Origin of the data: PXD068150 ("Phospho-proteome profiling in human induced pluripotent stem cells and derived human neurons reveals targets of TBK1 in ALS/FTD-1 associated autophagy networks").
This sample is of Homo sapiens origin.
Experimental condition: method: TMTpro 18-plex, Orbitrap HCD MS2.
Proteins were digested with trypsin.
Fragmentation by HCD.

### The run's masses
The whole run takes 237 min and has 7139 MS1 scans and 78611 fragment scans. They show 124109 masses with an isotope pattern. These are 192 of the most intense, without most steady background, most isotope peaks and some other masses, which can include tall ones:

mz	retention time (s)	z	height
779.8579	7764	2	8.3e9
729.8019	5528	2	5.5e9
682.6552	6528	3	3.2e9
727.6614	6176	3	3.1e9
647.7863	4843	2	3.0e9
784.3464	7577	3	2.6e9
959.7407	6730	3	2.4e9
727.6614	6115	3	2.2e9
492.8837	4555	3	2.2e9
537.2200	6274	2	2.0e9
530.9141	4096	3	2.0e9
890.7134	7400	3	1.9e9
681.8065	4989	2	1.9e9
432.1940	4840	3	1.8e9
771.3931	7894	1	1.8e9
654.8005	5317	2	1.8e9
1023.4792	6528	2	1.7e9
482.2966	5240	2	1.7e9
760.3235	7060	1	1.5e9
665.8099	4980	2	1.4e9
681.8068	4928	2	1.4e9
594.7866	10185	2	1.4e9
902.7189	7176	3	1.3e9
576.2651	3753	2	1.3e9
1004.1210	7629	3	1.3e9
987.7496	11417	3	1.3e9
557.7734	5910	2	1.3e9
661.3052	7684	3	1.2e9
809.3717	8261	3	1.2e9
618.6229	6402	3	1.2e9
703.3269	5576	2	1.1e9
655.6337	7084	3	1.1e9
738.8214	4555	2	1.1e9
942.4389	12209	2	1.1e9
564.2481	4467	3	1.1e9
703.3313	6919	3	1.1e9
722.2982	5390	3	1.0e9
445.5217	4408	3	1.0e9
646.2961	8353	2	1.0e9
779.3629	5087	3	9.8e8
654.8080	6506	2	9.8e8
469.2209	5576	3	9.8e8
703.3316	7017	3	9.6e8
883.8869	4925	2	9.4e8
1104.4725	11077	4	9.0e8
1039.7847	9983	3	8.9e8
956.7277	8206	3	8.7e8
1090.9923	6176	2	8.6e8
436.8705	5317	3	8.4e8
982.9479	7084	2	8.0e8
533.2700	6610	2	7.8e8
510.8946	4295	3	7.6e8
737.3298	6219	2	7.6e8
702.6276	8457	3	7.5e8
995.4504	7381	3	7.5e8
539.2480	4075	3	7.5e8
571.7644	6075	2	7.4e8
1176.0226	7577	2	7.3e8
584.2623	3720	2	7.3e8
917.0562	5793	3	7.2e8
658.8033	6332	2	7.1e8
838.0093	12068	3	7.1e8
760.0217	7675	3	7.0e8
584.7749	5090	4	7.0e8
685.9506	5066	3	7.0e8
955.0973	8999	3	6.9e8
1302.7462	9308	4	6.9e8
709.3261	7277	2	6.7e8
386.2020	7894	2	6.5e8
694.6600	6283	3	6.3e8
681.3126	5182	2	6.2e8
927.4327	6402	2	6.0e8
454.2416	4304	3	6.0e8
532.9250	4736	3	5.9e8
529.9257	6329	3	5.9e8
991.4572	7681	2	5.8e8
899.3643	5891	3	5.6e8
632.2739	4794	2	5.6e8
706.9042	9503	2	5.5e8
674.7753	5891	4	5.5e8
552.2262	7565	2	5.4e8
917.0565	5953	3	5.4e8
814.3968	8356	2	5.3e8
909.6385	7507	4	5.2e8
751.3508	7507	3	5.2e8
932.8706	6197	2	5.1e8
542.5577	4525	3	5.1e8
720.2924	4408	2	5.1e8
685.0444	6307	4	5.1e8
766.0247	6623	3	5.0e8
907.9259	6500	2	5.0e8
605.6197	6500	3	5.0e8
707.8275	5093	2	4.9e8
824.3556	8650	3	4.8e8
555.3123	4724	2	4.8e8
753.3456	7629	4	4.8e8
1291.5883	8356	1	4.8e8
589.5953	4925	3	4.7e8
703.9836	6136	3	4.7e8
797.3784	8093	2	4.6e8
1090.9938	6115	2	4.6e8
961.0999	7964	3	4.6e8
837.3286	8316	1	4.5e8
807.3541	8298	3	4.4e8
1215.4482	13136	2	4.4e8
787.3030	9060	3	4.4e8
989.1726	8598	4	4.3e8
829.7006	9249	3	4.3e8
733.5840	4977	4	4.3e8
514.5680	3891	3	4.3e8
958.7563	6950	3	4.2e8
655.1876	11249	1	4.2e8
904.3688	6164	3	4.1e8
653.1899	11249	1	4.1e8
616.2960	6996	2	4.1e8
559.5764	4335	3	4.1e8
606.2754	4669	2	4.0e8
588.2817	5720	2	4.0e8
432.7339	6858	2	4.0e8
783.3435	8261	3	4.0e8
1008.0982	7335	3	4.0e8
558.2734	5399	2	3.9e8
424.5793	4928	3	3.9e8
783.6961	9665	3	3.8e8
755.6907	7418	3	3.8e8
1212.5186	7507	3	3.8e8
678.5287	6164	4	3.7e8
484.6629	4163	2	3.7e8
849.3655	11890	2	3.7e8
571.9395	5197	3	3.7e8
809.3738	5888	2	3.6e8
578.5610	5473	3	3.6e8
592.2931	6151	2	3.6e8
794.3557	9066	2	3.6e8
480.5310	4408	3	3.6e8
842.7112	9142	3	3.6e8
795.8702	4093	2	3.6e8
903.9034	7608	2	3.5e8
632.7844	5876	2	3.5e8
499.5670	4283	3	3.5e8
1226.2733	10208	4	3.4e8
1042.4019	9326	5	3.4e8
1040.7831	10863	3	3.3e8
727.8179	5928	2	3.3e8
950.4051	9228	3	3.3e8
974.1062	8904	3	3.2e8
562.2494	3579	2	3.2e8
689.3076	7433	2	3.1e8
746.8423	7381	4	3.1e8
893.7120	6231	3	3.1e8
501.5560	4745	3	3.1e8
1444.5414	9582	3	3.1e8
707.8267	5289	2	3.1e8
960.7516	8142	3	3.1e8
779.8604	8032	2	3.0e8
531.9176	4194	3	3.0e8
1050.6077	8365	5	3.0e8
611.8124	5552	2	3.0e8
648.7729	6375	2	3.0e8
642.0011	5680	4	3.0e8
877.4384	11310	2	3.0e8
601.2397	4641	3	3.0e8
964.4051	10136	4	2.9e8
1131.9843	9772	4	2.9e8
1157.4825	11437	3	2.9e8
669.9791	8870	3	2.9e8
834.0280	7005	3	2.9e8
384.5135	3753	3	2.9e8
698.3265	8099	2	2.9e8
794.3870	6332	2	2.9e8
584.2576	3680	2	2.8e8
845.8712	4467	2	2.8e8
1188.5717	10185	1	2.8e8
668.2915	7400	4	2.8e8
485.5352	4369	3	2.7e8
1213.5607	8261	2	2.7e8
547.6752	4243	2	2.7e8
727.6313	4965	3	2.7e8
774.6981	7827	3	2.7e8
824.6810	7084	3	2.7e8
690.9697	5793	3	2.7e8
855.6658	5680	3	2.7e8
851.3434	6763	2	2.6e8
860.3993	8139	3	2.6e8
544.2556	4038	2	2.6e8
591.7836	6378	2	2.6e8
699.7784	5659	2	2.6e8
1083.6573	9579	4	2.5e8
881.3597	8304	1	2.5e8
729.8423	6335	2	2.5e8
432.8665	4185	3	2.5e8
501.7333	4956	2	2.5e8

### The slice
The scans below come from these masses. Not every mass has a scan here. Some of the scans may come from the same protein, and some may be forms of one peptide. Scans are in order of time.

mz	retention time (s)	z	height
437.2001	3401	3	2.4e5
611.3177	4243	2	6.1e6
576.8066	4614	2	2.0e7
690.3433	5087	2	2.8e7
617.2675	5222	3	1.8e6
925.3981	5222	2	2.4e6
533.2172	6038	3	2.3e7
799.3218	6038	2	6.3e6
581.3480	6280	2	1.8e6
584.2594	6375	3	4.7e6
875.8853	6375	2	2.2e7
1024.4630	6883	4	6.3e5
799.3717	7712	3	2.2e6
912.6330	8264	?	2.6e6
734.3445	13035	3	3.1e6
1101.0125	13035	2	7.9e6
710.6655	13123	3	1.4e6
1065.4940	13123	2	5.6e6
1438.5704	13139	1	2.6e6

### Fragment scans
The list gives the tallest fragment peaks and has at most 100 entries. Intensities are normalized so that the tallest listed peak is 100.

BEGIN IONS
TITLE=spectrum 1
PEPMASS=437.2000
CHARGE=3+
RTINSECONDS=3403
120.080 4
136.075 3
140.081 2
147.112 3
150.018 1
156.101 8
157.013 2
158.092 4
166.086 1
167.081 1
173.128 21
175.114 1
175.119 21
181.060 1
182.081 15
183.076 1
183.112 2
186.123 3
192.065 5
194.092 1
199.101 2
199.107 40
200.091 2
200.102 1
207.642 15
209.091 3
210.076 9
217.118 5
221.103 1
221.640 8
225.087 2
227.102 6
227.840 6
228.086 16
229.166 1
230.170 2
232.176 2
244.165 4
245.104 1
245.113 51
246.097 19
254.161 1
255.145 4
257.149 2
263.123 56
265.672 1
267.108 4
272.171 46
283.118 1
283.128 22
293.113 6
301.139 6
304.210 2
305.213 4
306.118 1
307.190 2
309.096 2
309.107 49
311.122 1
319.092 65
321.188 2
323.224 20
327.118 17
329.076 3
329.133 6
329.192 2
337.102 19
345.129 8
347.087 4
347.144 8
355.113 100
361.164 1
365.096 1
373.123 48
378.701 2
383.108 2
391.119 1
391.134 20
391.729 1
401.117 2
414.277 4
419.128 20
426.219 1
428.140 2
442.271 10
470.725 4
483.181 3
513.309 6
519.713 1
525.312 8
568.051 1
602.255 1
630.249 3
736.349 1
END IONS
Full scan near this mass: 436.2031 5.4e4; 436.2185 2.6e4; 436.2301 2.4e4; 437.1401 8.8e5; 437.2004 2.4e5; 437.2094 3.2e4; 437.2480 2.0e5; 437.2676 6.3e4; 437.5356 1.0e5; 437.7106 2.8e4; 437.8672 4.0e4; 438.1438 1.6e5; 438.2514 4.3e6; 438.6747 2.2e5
Possible sequences:
1. [TMTpro]-HAQDS[Phospho]DPR: 90%
Protein: Cell division cycle-associated protein 3 (CDCA3, Q99618)
Assignments:
272.171,y2
175.119,y1
442.271,b1
221.640,b1++
513.309,b2
414.277,a1
255.145,y2-NH3
305.213,cleaved tag
158.092,y1-NH3
470.725,b6-H3PO4++
321.188,b3++
378.701,b4++
254.161,y2-H2O
519.713,b6++

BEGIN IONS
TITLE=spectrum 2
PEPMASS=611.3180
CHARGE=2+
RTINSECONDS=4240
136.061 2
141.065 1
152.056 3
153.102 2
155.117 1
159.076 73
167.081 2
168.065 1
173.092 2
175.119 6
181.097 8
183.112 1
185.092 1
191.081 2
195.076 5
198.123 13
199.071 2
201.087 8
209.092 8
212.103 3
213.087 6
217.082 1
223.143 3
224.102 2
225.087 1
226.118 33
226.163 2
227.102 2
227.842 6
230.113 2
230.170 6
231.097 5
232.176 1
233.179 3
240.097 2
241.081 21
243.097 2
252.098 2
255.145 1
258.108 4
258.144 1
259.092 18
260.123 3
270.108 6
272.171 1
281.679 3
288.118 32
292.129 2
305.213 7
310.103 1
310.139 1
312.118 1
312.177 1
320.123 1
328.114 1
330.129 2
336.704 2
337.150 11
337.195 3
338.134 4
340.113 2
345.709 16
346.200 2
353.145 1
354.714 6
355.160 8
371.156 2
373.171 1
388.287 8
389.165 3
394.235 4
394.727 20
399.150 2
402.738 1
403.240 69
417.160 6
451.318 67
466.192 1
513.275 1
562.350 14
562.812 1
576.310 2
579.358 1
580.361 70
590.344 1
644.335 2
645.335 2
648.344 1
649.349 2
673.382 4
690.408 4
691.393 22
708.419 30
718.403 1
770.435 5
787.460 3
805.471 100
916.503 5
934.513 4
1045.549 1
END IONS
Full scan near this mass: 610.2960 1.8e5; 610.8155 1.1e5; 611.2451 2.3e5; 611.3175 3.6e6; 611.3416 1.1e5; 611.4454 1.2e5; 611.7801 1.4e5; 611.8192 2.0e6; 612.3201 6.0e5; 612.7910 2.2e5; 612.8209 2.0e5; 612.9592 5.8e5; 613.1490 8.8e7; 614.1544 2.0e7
Possible sequences:
1. SAEEPQEK[TMTpro]: 99%
Protein: Nuclear autoantigenic sperm protein (NASP, P49321)
Assignments:
805.471,y4
159.076,b2
580.361,y2
403.240,y4++
451.318,y1
226.118,int(PQ)
288.118,b3
708.419,y3
691.393,y3-NH3
241.081,int(EE-H2O)
394.727,y4-NH3++
259.092,int(EE)
562.350,y2-H2O
198.123,int(PQ-CO)
337.150,int(EPQ-H2O)
355.160,int(EPQ)
209.092,int(EP-H2O)
201.087,int(AE)
305.213,cleaved tag
417.160,b4
270.108,b3-H2O
231.097,int(EE-CO)
916.503,y5-H2O
690.408,y3-H2O
258.108,int(QE)
394.235,y4-H2O++
934.513,y5
260.123,a3
787.460,y4-H2O
389.165,a4
399.150,b4-H2O
330.129,int(AEE)
227.102,int(EP)
173.092,int(AE-CO)
240.097,int(QE-H2O)
230.113,int(QE-CO)
141.065,b2-H2O
312.118,int(AEE-H2O)
1045.549,y6-H2O

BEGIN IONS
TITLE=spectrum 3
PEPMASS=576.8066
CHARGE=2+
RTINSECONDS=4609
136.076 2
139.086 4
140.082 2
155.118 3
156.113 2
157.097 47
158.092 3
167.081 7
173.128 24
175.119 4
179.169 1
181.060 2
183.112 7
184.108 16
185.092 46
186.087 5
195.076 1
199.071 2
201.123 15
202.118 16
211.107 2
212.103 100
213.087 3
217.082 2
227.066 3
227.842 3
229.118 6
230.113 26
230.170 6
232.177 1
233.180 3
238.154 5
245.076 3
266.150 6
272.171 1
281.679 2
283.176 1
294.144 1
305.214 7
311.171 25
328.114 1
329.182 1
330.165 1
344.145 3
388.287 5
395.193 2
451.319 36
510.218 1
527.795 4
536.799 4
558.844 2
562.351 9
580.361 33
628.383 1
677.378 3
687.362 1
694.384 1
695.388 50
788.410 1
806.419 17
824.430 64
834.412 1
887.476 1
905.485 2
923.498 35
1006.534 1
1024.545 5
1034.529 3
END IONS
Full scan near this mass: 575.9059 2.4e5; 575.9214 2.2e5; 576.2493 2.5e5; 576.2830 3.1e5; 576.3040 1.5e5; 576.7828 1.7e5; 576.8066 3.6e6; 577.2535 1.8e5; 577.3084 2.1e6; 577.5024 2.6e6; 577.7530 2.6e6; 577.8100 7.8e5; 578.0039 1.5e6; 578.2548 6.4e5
Possible sequences:
1. QTVEDEK[TMTpro]: 99%
Protein: Heat shock-related 70 kDa protein 2 (HSPA2, P54652)
Assignments:
212.103,b2-H2O
824.430,y4
695.388,y3
451.319,y1
923.498,y5
580.361,y2
230.113,b2
311.171,b3-H2O
173.128,int(TV-CO)
806.419,y4-H2O
202.118,a2
201.123,int(TV)
562.351,y2-H2O
183.112,int(TV-H2O)
305.214,cleaved tag
229.118,int(VE)
1024.545,y6
227.066,int(ED-H2O)
344.145,int(VED)
213.087,b2-NH3
245.076,int(ED)
677.378,y3-H2O
217.082,int(ED-CO)
211.107,int(VE-H2O)
905.485,y5-H2O
1006.534,y6-H2O
329.182,b3
330.165,int(TVE)

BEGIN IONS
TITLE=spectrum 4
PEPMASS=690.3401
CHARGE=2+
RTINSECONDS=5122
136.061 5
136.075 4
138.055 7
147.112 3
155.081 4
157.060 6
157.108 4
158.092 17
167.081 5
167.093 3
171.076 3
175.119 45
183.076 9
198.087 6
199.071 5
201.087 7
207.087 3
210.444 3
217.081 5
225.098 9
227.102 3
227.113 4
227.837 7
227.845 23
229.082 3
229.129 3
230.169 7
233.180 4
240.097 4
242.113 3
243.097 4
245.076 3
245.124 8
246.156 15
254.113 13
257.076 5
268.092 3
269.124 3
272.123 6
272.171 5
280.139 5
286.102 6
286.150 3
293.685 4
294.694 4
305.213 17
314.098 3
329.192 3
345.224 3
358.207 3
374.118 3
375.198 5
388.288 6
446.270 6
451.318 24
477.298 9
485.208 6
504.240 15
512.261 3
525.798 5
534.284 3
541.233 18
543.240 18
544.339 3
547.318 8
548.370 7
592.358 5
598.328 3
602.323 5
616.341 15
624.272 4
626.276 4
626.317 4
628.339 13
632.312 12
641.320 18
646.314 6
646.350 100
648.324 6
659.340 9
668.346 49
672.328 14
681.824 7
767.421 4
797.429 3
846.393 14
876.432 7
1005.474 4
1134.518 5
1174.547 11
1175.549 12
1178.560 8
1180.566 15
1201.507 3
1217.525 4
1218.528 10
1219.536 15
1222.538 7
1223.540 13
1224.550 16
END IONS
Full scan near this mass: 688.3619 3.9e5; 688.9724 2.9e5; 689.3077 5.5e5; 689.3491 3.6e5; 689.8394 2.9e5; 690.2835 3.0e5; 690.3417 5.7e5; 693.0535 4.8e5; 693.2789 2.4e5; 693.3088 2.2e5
Possible sequences:
1. [TMTpro]-NDNIDEEAR: 99%
Protein: Nuclear autoantigenic sperm protein (NASP, P49321)
Assignments:
175.119,y1
305.213,cleaved tag
158.092,y1-NH3
504.240,y4
246.156,y2
846.393,y7
681.824,precursor-NH3++
876.432,b5
648.324,b3
375.198,y3
1134.518,b7
157.108,y1-H2O
1005.474,b6
534.284,b2
229.129,y2-NH3

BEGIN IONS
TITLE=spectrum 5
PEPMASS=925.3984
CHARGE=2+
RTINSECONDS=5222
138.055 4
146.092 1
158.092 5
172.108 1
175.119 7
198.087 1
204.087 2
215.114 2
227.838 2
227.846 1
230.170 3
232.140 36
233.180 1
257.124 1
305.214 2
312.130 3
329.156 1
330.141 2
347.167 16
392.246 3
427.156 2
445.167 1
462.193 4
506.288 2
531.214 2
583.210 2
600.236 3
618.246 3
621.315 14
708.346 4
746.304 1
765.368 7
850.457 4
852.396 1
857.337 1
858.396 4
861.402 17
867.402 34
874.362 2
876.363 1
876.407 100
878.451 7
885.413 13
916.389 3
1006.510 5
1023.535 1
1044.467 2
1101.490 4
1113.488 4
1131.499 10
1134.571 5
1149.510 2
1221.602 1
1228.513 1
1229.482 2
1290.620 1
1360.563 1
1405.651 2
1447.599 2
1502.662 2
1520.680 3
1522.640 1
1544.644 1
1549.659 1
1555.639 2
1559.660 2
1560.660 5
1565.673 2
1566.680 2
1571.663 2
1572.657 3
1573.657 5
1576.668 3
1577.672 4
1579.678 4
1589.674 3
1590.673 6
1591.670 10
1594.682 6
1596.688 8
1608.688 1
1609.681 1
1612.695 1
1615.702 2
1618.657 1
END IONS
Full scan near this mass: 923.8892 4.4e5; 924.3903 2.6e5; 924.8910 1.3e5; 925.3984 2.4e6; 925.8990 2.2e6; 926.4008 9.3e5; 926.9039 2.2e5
Possible sequences:
1. [TMTpro]-SNDSGIQQSS[Phospho]DDGR: 95%
Protein: Arf-GAP with coiled-coil, ANK repeat and PH domain-containing protein 2 (ACAP2, Q15057)
Assignments:
876.407,precursor-H3PO4++
232.140,y2
347.167,y3
621.315,b3
1131.499,y11-H3PO4
878.451,b6
765.368,b5
175.119,y1
1006.510,b7
158.092,y1-NH3
1134.571,b8
850.457,a6
462.193,y4
708.346,b4
392.246,b1
1520.680,b12-H3PO4
618.246,y6-H3PO4
916.389,precursor-H2O++
305.214,cleaved tag
215.114,y2-NH3
531.214,y5-H3PO4
874.362,y8-H3PO4
1044.467,y10-H3PO4
1405.651,b11-H3PO4
506.288,b2
1229.482,y11
330.141,y3-NH3
1221.602,b9
1360.563,y13-H3PO4
1618.657,b12
1290.620,b10-H3PO4
445.167,y4-NH3
329.156,y3-H2O
746.304,y7-H3PO4
257.124,int(QQ)

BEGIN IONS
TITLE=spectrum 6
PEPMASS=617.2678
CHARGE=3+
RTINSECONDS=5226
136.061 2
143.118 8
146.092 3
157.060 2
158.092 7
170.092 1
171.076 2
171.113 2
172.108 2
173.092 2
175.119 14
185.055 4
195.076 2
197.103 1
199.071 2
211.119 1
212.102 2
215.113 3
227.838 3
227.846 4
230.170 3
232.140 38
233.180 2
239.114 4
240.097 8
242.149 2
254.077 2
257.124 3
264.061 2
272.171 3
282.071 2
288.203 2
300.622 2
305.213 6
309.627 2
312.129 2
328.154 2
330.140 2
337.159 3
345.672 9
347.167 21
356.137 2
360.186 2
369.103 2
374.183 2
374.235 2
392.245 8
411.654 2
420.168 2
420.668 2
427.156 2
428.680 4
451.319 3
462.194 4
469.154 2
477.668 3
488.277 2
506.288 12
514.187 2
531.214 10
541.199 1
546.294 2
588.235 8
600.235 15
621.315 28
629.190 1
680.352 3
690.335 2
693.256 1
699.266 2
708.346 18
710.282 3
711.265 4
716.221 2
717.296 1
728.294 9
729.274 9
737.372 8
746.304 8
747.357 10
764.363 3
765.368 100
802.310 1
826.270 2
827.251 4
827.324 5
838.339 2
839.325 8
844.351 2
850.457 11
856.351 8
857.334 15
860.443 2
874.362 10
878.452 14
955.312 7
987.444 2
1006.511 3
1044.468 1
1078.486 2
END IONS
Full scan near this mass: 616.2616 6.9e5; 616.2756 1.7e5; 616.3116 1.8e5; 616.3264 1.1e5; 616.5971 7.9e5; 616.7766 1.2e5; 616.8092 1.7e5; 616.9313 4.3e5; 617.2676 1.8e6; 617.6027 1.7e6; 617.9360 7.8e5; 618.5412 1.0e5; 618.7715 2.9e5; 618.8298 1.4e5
Same neutral mass as scan 5, at another charge and at about the same time. Recurring here: scan 5's b4, b5, b6, b7, y1, y2, y3 and y4.
Possible sequences:
1. [TMTpro]-SNDSGIQQSS[Phospho]DDGR: 98%
Protein: Arf-GAP with coiled-coil, ANK repeat and PH domain-containing protein 2 (ACAP2, Q15057)
Assignments:
765.368,b5
232.140,y2
621.315,b3
347.167,y3
708.346,b4
878.452,b6
175.119,y1
506.288,b2
850.457,a6
531.214,y5-H3PO4
747.357,b5-H2O
874.362,y8-H3PO4
746.304,y7-H3PO4
143.118,int(GI-CO)
392.245,b1
737.372,a5
158.092,y1-NH3
955.312,y8-NH3
305.213,cleaved tag
462.194,y4
827.251,y7-NH3
1006.511,b7
477.668,y8-H2O++
680.352,a4
257.124,int(QQ)
215.113,y2-NH3
716.221,y6
242.149,int(IQ)
690.335,b4-H2O
330.140,y3-NH3
171.113,int(GI)
488.277,b2-H2O
826.270,y7-H2O
860.443,b6-H2O
987.444,y9-H3PO4
309.627,y6-H3PO4++
1044.468,y10-H3PO4
629.190,y5

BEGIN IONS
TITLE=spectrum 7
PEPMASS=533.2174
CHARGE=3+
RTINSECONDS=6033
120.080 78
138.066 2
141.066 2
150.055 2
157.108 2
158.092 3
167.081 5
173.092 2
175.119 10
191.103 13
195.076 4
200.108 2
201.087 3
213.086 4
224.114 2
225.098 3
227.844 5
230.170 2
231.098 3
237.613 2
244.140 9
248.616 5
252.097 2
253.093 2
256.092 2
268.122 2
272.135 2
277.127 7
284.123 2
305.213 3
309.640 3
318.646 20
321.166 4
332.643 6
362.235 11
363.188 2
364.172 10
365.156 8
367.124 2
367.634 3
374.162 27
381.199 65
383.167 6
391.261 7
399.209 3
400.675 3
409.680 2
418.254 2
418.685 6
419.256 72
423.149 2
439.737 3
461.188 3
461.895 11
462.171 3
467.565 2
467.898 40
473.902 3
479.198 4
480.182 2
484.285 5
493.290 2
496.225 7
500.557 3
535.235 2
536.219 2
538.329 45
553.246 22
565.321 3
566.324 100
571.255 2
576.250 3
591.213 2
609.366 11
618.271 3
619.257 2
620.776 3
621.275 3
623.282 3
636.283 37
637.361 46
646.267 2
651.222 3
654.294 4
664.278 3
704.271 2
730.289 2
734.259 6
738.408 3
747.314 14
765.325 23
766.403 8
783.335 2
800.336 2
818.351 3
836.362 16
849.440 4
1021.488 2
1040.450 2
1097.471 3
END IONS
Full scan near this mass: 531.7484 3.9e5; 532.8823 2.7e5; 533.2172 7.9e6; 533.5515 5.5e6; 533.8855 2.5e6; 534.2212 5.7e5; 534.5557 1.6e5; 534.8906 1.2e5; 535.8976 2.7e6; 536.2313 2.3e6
Possible sequences:
1. [TMTpro]-GGFAET[Phospho]GDHS[Phospho]R: 99%
Protein: G patch domain-containing protein 2 (GPATCH2, Q9NW75)
Assignments:
566.324,b3
120.080,F immonium
419.256,b2
381.199,y3-H3PO4
637.361,b4
538.329,a3
553.246,y5-H3PO4
191.103,y3-H3PO4++
609.366,a4
362.235,b1
175.119,y1
244.140,y2-H3PO4
766.403,b5
496.225,y4-H3PO4
277.127,y5-H3PO4++
391.261,a2
734.259,y6-H3PO4
248.616,y4-H3PO4++
849.440,b6-H3PO4
225.098,int(DH-CO)
500.557,precursor-H3PO4+++
201.087,int(AE)
158.092,y1-NH3
305.213,cleaved tag
738.408,a5
651.222,y5
367.634,y6-H3PO4++
173.092,int(AE-CO)
1021.488,b8-H3PO4
253.093,int(DH)
157.108,y1-H2O

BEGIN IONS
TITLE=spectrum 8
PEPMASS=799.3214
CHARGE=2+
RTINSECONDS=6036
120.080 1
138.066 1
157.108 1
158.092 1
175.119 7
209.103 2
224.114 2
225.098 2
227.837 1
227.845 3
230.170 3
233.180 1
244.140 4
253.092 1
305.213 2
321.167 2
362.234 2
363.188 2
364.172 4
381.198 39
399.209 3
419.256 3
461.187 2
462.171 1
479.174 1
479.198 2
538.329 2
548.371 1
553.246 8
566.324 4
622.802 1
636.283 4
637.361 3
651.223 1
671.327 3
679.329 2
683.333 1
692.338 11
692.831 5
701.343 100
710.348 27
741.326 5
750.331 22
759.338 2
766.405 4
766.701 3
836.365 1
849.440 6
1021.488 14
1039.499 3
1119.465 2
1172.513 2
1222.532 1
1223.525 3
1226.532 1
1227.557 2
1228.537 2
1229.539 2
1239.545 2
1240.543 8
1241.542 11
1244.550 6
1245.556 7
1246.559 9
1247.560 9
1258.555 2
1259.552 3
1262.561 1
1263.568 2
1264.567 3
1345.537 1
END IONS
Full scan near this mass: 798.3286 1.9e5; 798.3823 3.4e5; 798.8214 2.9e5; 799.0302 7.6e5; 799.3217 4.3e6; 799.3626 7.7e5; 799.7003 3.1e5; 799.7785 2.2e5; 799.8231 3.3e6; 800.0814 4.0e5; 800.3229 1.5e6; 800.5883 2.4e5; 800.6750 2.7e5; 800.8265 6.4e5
The same neutral mass as scan 7, at another charge and at about the same time. The peaks in common include scan 7's b1, b2, b3, b4, b5, y1 and y5.
Possible sequences:
1. [TMTpro]-GGFAET[Phospho]GDHS[Phospho]R: 99%
Protein: G patch domain-containing protein 2 (GPATCH2, Q9NW75)
Assignments:
381.198,y3-H3PO4
750.331,precursor-H3PO4++
1021.488,b8-H3PO4
553.246,y5-H3PO4
175.119,y1
849.440,b6-H3PO4
766.405,b5
244.140,y2-H3PO4
566.324,b3
419.256,b2
637.361,b4
538.329,a3
1119.465,b8
305.213,cleaved tag
362.234,b1
651.223,y5
157.108,y1-H2O
479.174,y3
120.080,F immonium
158.092,y1-NH3

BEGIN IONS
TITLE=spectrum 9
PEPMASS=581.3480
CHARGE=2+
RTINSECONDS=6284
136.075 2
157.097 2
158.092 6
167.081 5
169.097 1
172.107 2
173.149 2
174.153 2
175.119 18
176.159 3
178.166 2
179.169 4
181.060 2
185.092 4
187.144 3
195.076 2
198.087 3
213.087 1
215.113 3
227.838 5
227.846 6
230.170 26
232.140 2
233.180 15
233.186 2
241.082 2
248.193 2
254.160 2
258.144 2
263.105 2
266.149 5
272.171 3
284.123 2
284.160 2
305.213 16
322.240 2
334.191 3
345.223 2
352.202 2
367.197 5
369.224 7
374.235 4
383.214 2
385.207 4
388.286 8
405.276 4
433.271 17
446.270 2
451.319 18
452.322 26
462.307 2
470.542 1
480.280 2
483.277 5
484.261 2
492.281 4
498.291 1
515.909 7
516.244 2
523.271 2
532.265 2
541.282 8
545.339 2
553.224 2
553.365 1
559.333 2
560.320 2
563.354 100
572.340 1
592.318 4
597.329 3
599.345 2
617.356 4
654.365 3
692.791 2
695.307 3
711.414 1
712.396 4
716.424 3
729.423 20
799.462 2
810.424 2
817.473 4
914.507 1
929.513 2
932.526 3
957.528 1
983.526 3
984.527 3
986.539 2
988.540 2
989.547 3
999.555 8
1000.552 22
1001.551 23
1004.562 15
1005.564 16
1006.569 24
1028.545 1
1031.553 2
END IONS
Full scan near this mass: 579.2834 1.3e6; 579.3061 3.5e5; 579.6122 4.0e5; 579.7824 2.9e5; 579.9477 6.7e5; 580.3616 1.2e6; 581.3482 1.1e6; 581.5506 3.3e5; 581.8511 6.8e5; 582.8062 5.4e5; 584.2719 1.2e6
Possible sequences:
1. [TMTpro]-QPSVTIGR: 99%
Protein: Forkhead box protein K1 (FOXK1, P85037)
Assignments:
729.423,y7
175.119,y1
433.271,b1
305.213,cleaved tag
158.092,y1-NH3
712.396,y7-NH3
817.473,b5
405.276,a1
617.356,b3
716.424,b4
215.113,y2-NH3
345.223,y3
232.140,y2
599.345,b3-H2O
446.270,y4
799.462,b5-H2O
545.339,y5
572.340,precursor-H2O++
711.414,y7-H2O

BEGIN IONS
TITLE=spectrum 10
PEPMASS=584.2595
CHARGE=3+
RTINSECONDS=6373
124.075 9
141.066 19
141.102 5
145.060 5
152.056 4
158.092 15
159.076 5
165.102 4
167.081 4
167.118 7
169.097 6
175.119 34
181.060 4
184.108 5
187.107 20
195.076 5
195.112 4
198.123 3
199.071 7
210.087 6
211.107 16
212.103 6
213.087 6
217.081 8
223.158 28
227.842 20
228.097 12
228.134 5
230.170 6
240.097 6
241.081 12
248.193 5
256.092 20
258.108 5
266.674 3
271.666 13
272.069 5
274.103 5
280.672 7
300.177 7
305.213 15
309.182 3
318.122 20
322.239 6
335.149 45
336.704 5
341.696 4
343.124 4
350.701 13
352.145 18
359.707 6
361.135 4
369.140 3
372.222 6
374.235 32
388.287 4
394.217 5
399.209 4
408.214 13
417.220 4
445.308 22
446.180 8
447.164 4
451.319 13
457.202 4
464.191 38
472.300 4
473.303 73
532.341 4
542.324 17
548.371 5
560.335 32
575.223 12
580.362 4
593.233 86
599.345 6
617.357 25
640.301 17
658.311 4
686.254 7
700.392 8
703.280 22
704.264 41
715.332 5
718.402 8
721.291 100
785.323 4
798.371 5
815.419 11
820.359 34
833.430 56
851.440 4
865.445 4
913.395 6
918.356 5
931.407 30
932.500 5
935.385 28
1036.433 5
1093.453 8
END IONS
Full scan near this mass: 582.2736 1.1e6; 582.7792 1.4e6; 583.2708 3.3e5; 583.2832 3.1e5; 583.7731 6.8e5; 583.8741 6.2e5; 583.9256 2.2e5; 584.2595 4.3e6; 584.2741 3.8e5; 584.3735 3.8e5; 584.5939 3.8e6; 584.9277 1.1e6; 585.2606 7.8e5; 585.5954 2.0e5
Possible sequences:
1. [TMTpro]-S[Phospho]VSGTDVQEEC[Carbamidomethyl]R: 99%
Protein: Nuclear autoantigenic sperm protein (NASP, P49321)
Assignments:
721.291,y5
593.233,y4
473.303,b2-H3PO4
833.430,b6-H3PO4
335.149,y2
704.264,y5-NH3
464.191,y3
820.359,y6
175.119,y1
560.335,b3-H3PO4
931.407,b6
935.385,y7
617.357,b4-H3PO4
703.280,y5-H2O
187.107,int(VS)
318.122,y2-NH3
256.092,int(GTD-H2O)
141.066,int(GT-H2O)
352.145,y5-H2O++
640.301,b3-H2O
305.213,cleaved tag
158.092,y1-NH3
575.223,y4-H2O
446.180,y3-H2O
1093.453,y9
718.402,b5-H3PO4
217.081,int(TD)
199.071,int(TD-H2O)
240.097,int(QE-H2O)
913.395,b6-H2O
169.097,int(VS-H2O)
918.356,y7-NH3
159.076,int(GT)
258.108,int(QE)
145.060,int(SG)
798.371,b5-H2O
1036.433,y8
228.134,int(VQ)
932.500,b7-H3PO4
274.103,int(GTD)
715.332,b4
361.135,int(SGTD)
658.311,b3
447.164,y3-NH3

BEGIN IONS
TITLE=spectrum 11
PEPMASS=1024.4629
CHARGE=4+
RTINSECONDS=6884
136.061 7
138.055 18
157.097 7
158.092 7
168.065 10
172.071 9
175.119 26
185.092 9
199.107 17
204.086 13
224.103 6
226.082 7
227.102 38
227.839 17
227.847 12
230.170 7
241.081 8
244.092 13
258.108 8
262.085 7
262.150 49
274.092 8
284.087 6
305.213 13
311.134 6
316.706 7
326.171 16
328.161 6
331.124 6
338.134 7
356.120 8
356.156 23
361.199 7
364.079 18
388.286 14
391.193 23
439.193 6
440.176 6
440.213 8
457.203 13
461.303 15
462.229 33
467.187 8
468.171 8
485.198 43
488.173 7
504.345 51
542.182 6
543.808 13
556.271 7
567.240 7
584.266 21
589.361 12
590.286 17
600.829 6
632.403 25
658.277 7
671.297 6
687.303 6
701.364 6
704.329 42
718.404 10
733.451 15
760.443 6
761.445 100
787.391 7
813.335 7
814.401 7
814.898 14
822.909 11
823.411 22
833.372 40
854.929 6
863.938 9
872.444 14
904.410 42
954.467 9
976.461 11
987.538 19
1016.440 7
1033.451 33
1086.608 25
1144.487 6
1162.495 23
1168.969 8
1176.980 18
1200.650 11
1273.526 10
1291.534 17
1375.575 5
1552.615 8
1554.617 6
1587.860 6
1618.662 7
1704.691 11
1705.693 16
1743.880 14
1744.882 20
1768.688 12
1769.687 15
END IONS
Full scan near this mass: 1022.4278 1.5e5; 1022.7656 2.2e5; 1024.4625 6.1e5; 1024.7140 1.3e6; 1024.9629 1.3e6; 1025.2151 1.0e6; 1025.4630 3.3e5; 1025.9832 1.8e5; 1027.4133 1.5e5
Possible sequences:
1. AK[TMTpro]QEPEVNGGSGDAVPSGNEVSENM[Oxidation]EEEAENQAESR: 99%
Protein: Nuclear autoantigenic sperm protein (NASP, P49321)
Assignments:
761.445,b4
504.345,b2
262.150,y2
485.198,int(PSGNE)
704.329,y6
904.410,y8
833.372,y7
227.102,int(EP)
1033.451,y9
462.229,y4
175.119,y1
1086.608,b7
632.403,b3
391.193,y3
356.156,int(PSGN)
1162.495,y10
584.266,int(PSGNEV)
1744.882,b15 M+1
987.538,b6
590.286,y5
1291.534,y11
199.107,int(EP-CO)
1705.693,y15-CH4SO M+1
326.171,int(PEV)
1769.687,y15 M+1
733.451,a4
872.444,b15++
1743.880,b15
814.898,b14-NH3++ M+1
305.213,cleaved tag
244.092,int(NE)
543.808,b7++
1768.688,y15
1200.650,b8
1704.691,y15-CH4SO
822.909,b14++
1273.526,y11-H2O
185.092,int(PS)
172.071,int(NG)
258.108,int(QE)
440.213,int(PEVN)
1552.615,y13
814.401,b14-NH3++
157.097,int(PS-CO)
226.082,int(NE-H2O)
316.706,b3++
787.391,b13++
158.092,y1-NH3
262.085,int(NM[Oxidation])
687.303,y6-NH3
328.161,int(VNGG)
701.364,b11++
600.829,b8++
331.124,int(SEN)
1144.487,y10-H2O

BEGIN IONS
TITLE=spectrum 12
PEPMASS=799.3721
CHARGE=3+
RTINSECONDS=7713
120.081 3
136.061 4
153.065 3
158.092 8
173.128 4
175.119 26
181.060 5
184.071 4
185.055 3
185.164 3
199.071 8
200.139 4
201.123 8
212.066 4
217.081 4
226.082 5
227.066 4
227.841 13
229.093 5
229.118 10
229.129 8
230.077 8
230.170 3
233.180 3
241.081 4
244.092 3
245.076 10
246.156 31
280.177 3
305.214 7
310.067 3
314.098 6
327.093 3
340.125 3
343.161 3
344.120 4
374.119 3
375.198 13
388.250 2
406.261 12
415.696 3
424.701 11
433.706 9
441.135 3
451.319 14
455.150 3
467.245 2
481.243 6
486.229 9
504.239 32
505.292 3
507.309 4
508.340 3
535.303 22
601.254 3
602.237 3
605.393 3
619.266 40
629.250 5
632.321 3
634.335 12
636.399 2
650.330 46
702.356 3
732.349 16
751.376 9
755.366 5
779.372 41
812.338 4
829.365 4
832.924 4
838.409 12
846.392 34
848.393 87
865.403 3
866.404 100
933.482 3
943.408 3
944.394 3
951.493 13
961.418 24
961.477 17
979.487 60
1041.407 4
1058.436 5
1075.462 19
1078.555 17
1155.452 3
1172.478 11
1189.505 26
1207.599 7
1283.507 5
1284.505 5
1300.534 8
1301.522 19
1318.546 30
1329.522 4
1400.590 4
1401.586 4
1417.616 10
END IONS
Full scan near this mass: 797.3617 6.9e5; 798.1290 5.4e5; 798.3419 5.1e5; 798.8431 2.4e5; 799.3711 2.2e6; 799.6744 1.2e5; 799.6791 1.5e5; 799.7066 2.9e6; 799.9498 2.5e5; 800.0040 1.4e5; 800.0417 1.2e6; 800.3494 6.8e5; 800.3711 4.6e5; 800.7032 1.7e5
Against scan 4, this peptide measures about 1016.43 Da heavier. Shared peaks include scan 4's y1, y2, y3, y4 and y7.
Possible sequences:
1. [TMTpro]-TEDESLVENNDNIDEEAR: 99%
Protein: Nuclear autoantigenic sperm protein (NASP, P49321)
Assignments:
866.404,b5
848.393,b5-H2O
979.487,b6
650.330,b3
779.372,b4
619.266,y5
846.392,y7
504.239,y4
246.156,y2
1318.546,y11
1189.505,y10
175.119,y1
961.418,y8
535.303,b2
1301.522,y11-NH3
1075.462,y9
961.477,b6-H2O
1078.555,b7
732.349,y6
375.198,y3
951.493,a6
838.409,a5
406.261,b1
1172.478,y10-NH3
229.118,int(VE)
245.076,int(ED)
1417.616,y12
751.376,a4
486.229,y4-H2O
158.092,y1-NH3
199.071,int(ES-H2O)
230.077,int(ND)
229.129,y2-NH3
1300.534,y11-H2O
201.123,int(SL)
305.214,cleaved tag
1207.599,b8
226.082,int(EN-H2O)
1058.436,y9-NH3
229.093,int(NN)
1401.586,y12-NH3 M+1
829.365,y7-NH3
1400.590,y12-NH3
227.066,int(ED-H2O)
344.120,int(NND)
217.081,int(ES)
173.128,int(SL-CO)
507.309,a2
374.119,int(EDE)
602.237,y5-NH3
343.161,int(VEN)
632.321,b3-H2O
244.092,int(EN)
943.408,y8-H2O
944.394,y8-NH3
601.254,y5-H2O

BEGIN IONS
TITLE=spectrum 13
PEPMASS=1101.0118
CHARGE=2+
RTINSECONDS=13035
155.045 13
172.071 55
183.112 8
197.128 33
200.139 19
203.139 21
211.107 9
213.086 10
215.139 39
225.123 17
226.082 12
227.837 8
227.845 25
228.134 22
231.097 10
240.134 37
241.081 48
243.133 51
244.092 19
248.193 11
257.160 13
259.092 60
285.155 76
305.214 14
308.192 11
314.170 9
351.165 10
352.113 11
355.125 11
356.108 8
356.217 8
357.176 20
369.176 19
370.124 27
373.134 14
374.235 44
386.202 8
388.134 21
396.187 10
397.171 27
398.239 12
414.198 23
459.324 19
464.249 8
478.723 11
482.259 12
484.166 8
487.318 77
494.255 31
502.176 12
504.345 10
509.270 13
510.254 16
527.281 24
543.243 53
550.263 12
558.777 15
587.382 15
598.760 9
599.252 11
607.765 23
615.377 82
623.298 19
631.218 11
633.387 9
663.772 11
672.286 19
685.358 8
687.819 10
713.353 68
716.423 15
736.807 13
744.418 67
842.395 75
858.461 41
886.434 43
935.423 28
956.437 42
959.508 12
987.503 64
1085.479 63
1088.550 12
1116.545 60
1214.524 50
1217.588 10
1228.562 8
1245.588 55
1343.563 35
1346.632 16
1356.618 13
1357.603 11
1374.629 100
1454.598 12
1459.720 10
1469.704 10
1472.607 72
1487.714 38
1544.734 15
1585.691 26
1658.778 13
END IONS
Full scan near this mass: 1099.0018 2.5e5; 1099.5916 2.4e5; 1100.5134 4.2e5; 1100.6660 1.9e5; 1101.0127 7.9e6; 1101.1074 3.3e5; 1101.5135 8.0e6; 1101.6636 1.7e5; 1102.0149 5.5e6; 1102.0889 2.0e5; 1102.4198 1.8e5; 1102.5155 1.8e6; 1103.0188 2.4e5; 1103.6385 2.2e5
Possible sequences:
1. [TMTpro]-S[Phospho]LQENEEEEIGNLELA: 99%
Protein: Nuclear autoantigenic sperm protein (NASP, P49321)
Assignments:
1374.629,b9-H3PO4
615.377,b3-H3PO4
487.318,b2-H3PO4
285.155,int(IGN)
842.395,b4
1472.607,b9
713.353,b3
744.418,b4-H3PO4
987.503,y9
1085.479,b6
259.092,int(EE)
1116.545,y10
172.071,int(GN)
1245.588,y11
243.133,int(EI)
1214.524,b7
241.081,int(EE-H2O)
956.437,b5
858.461,y8
215.139,int(EI-CO)
1487.714,b10-H3PO4
1343.563,b8
370.124,int(EEE-H2O)
1585.691,b10
414.198,int(EIGN)
228.134,int(NL)
203.139,y2
388.134,int(EEE)
357.176,int(NLE)
200.139,int(NL-CO)
244.092,int(EN)
225.123,int(EI-H2O)
1544.734,b11-H3PO4
373.134,int(ENE)
305.214,cleaved tag
1658.778,b12-H3PO4
502.176,int(ENEE)
226.082,int(EN-H2O)
1454.598,b9-H2O
398.239,int(IGNL)
355.125,int(ENE-H2O)
231.097,int(EE-CO)
314.170,y3-H2O
356.217,int(LEL)
1228.562,y11-NH3
685.358,a3

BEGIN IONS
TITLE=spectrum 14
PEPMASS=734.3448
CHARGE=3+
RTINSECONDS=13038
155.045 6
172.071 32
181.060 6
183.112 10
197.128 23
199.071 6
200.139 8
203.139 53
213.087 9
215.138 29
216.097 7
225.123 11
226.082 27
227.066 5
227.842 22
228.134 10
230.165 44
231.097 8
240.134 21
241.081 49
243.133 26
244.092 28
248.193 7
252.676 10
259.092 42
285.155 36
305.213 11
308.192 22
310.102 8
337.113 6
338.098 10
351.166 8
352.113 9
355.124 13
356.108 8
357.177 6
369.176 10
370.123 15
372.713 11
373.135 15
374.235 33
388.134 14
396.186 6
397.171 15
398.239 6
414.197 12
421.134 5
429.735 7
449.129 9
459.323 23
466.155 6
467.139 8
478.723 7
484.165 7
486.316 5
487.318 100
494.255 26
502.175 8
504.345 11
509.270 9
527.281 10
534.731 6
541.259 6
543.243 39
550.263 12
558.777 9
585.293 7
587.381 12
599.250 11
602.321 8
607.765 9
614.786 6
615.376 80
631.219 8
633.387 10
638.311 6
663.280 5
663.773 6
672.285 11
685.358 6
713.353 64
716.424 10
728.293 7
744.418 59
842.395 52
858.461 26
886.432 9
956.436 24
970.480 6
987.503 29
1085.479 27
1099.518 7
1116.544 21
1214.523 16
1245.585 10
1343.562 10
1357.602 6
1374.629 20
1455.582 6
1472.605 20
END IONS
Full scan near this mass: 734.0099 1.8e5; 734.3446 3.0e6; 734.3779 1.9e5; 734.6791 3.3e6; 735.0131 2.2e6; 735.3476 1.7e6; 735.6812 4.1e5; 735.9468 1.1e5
The same neutral mass as scan 13, at another charge and at about the same time. Recurring here: that scan's b7, b8, b9, y2, y8, y9, y10 and y11.
Possible sequences:
1. [TMTpro]-S[Phospho]LQENEEEEIGNLELA: 99%
Protein: Nuclear autoantigenic sperm protein (NASP, P49321)
Assignments:
487.318,b2-H3PO4
615.376,b3-H3PO4
713.353,b3
744.418,b4-H3PO4
203.139,y2
842.395,b4
285.155,int(IGN)
987.503,y9
1085.479,b6
858.461,y8
956.436,b5
1116.544,y10
1374.629,b9-H3PO4
1472.605,b9
1214.523,b7
370.123,int(EEE-H2O)
373.135,int(ENE)
388.134,int(EEE)
355.124,int(ENE-H2O)
414.197,int(EIGN)
305.213,cleaved tag
1245.585,y11
1343.562,b8
502.175,int(ENEE)
1099.518,y10-NH3
585.293,b2
357.177,int(NLE)
685.358,a3
1455.582,b9-NH3
398.239,int(IGNL)

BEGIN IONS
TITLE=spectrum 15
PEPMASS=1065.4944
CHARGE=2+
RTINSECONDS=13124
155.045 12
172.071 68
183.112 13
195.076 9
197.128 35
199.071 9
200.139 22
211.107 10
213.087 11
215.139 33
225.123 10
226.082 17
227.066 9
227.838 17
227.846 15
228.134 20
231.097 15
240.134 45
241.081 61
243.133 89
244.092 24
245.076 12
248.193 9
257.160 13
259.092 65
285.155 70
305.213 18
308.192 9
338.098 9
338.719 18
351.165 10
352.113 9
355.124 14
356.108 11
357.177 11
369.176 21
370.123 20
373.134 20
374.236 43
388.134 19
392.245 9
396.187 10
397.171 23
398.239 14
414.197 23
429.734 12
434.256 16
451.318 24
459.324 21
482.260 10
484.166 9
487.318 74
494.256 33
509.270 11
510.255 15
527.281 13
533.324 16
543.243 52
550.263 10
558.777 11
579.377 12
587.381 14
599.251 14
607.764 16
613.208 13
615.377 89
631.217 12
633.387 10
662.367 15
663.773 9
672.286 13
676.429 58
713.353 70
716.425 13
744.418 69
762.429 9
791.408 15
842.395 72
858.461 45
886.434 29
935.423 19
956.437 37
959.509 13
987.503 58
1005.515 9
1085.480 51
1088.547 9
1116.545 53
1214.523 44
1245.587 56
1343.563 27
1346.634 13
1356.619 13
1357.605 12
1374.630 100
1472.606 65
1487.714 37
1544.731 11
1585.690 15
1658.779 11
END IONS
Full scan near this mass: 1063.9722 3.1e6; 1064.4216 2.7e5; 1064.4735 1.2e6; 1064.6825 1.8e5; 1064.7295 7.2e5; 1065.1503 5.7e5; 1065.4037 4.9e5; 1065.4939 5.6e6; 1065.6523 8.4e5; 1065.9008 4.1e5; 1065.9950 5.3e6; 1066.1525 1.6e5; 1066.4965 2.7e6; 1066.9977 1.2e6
Against scan 13, the neutral mass is about 71.03 Da lighter. The peaks in common include scan 13's b3, b4, b5, b6, b7, b8, b9 and b10.
Possible sequences:
1. [TMTpro]-S[Phospho]LQENEEEEIGNLEL: 99%
Protein: Nuclear autoantigenic sperm protein (NASP, P49321)
Assignments:
1374.630,b9-H3PO4
615.377,b3-H3PO4
243.133,y2-H2O
487.318,b2-H3PO4
842.395,b4
713.353,b3
285.155,int(IGN)
744.418,b4-H3PO4
172.071,int(GN)
259.092,int(EE)
1472.606,b9
241.081,int(EE-H2O)
987.503,b6-H3PO4
1245.587,b8-H3PO4
1116.545,b7-H3PO4
1085.480,b6
858.461,b5-H3PO4
1214.523,b7
956.437,b5
1487.714,b10-H3PO4
1343.563,b8
244.092,int(EN)
414.197,int(EIGN)
200.139,int(NL-CO)
370.123,int(EEE-H2O)
228.134,int(NL)
373.134,int(ENE)
388.134,int(EEE)
305.213,cleaved tag
226.082,int(EN-H2O)
231.097,int(EE-CO)
1585.690,b10
355.124,int(ENE-H2O)
398.239,int(IGNL)
527.281,y5-H2O
1544.731,b11-H3PO4
357.177,int(NLE)
1658.779,y14

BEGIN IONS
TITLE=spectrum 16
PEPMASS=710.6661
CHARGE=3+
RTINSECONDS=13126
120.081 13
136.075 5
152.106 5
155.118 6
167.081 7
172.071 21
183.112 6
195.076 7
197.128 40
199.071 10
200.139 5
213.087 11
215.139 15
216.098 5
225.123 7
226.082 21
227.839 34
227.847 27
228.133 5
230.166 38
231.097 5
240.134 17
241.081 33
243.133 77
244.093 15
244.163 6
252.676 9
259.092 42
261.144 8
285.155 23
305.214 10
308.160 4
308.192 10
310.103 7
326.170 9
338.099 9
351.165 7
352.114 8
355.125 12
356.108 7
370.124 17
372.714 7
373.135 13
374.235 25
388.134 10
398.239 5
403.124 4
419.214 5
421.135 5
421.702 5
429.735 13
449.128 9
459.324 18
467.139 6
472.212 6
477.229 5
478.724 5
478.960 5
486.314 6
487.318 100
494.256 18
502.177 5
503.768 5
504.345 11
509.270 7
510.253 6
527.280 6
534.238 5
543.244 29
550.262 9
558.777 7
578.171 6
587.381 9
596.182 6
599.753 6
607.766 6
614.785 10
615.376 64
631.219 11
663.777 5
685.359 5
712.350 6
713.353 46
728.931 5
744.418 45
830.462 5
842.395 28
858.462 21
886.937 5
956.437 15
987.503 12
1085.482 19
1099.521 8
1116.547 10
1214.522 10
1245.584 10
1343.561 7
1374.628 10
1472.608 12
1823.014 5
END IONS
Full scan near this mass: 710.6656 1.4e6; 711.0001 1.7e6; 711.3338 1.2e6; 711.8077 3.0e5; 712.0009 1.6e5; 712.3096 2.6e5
Same neutral mass as scan 15, in a different charge state and at about the same time. Recurring here: that scan's b3, b4, b5, b6, b7, b8 and b9.
Possible sequences:
1. [TMTpro]-S[Phospho]LQENEEEEIGNLEL: 98%
Protein: Nuclear autoantigenic sperm protein (NASP, P49321)
Assignments:
487.318,b2-H3PO4
243.133,y2-H2O
615.376,b3-H3PO4
713.353,b3
744.418,b4-H3PO4
842.395,b4
285.155,int(IGN)
858.462,b5-H3PO4
1085.482,b6
370.124,int(EEE-H2O)
956.437,b5
373.135,int(ENE)
987.503,b6-H3PO4
1472.608,b9
355.125,int(ENE-H2O)
305.214,cleaved tag
388.134,int(EEE)
1214.522,b7
1374.628,b9-H3PO4
1245.584,b8-H3PO4
1116.547,b7-H3PO4
261.144,y2
1343.561,b8
472.212,b1
527.280,y5-H2O
502.177,int(ENEE)
685.359,a3
398.239,int(IGNL)

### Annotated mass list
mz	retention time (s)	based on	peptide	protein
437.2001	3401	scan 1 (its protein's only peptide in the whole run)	[TMTpro]-HAQDS[Phospho]DPR	CDCA3 (rests on one peptide)
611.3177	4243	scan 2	SAEEPQEK[TMTpro]	NASP
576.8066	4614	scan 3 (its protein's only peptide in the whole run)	QTVEDEK[TMTpro]	HSPA2 (rests on one peptide)
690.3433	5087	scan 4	[TMTpro]-NDNIDEEAR	NASP
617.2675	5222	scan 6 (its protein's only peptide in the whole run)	[TMTpro]-SNDSGIQQSS[Phospho]DDGR	ACAP2 (rests on one peptide)
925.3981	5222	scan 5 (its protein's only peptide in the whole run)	[TMTpro]-SNDSGIQQSS[Phospho]DDGR	ACAP2 (rests on one peptide)
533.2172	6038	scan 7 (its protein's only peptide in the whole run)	[TMTpro]-GGFAET[Phospho]GDHS[Phospho]R	GPATCH2 (rests on one peptide)
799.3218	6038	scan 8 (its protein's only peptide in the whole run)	[TMTpro]-GGFAET[Phospho]GDHS[Phospho]R	GPATCH2 (rests on one peptide)
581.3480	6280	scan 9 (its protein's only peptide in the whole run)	[TMTpro]-QPSVTIGR	FOXK1 (rests on one peptide)
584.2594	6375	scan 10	[TMTpro]-S[Phospho]VSGTDVQEEC[Carbamidomethyl]R	NASP
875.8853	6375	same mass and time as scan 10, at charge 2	[TMTpro]-S[Phospho]VSGTDVQEEC[Carbamidomethyl]R	NASP
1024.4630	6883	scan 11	AK[TMTpro]QEPEVNGGSGDAVPSGNEVSENM[Oxidation]EEEAENQAESR	NASP
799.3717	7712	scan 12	[TMTpro]-TEDESLVENNDNIDEEAR	NASP
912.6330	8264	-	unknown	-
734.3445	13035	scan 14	[TMTpro]-S[Phospho]LQENEEEEIGNLELA	NASP
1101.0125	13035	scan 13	[TMTpro]-S[Phospho]LQENEEEEIGNLELA	NASP
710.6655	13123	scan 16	[TMTpro]-S[Phospho]LQENEEEEIGNLEL	NASP
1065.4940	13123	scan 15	[TMTpro]-S[Phospho]LQENEEEEIGNLEL	NASP
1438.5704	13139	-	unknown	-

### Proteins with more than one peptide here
- Scans 2, 4, 10, 11, 12, 13, 14, 15 and 16: 7 peptides of Nuclear autoantigenic sperm protein (NASP, P49321). These scans cover residues 123-140, 191-198, 244-255, 503-518 and 735-770 of its 788 residues.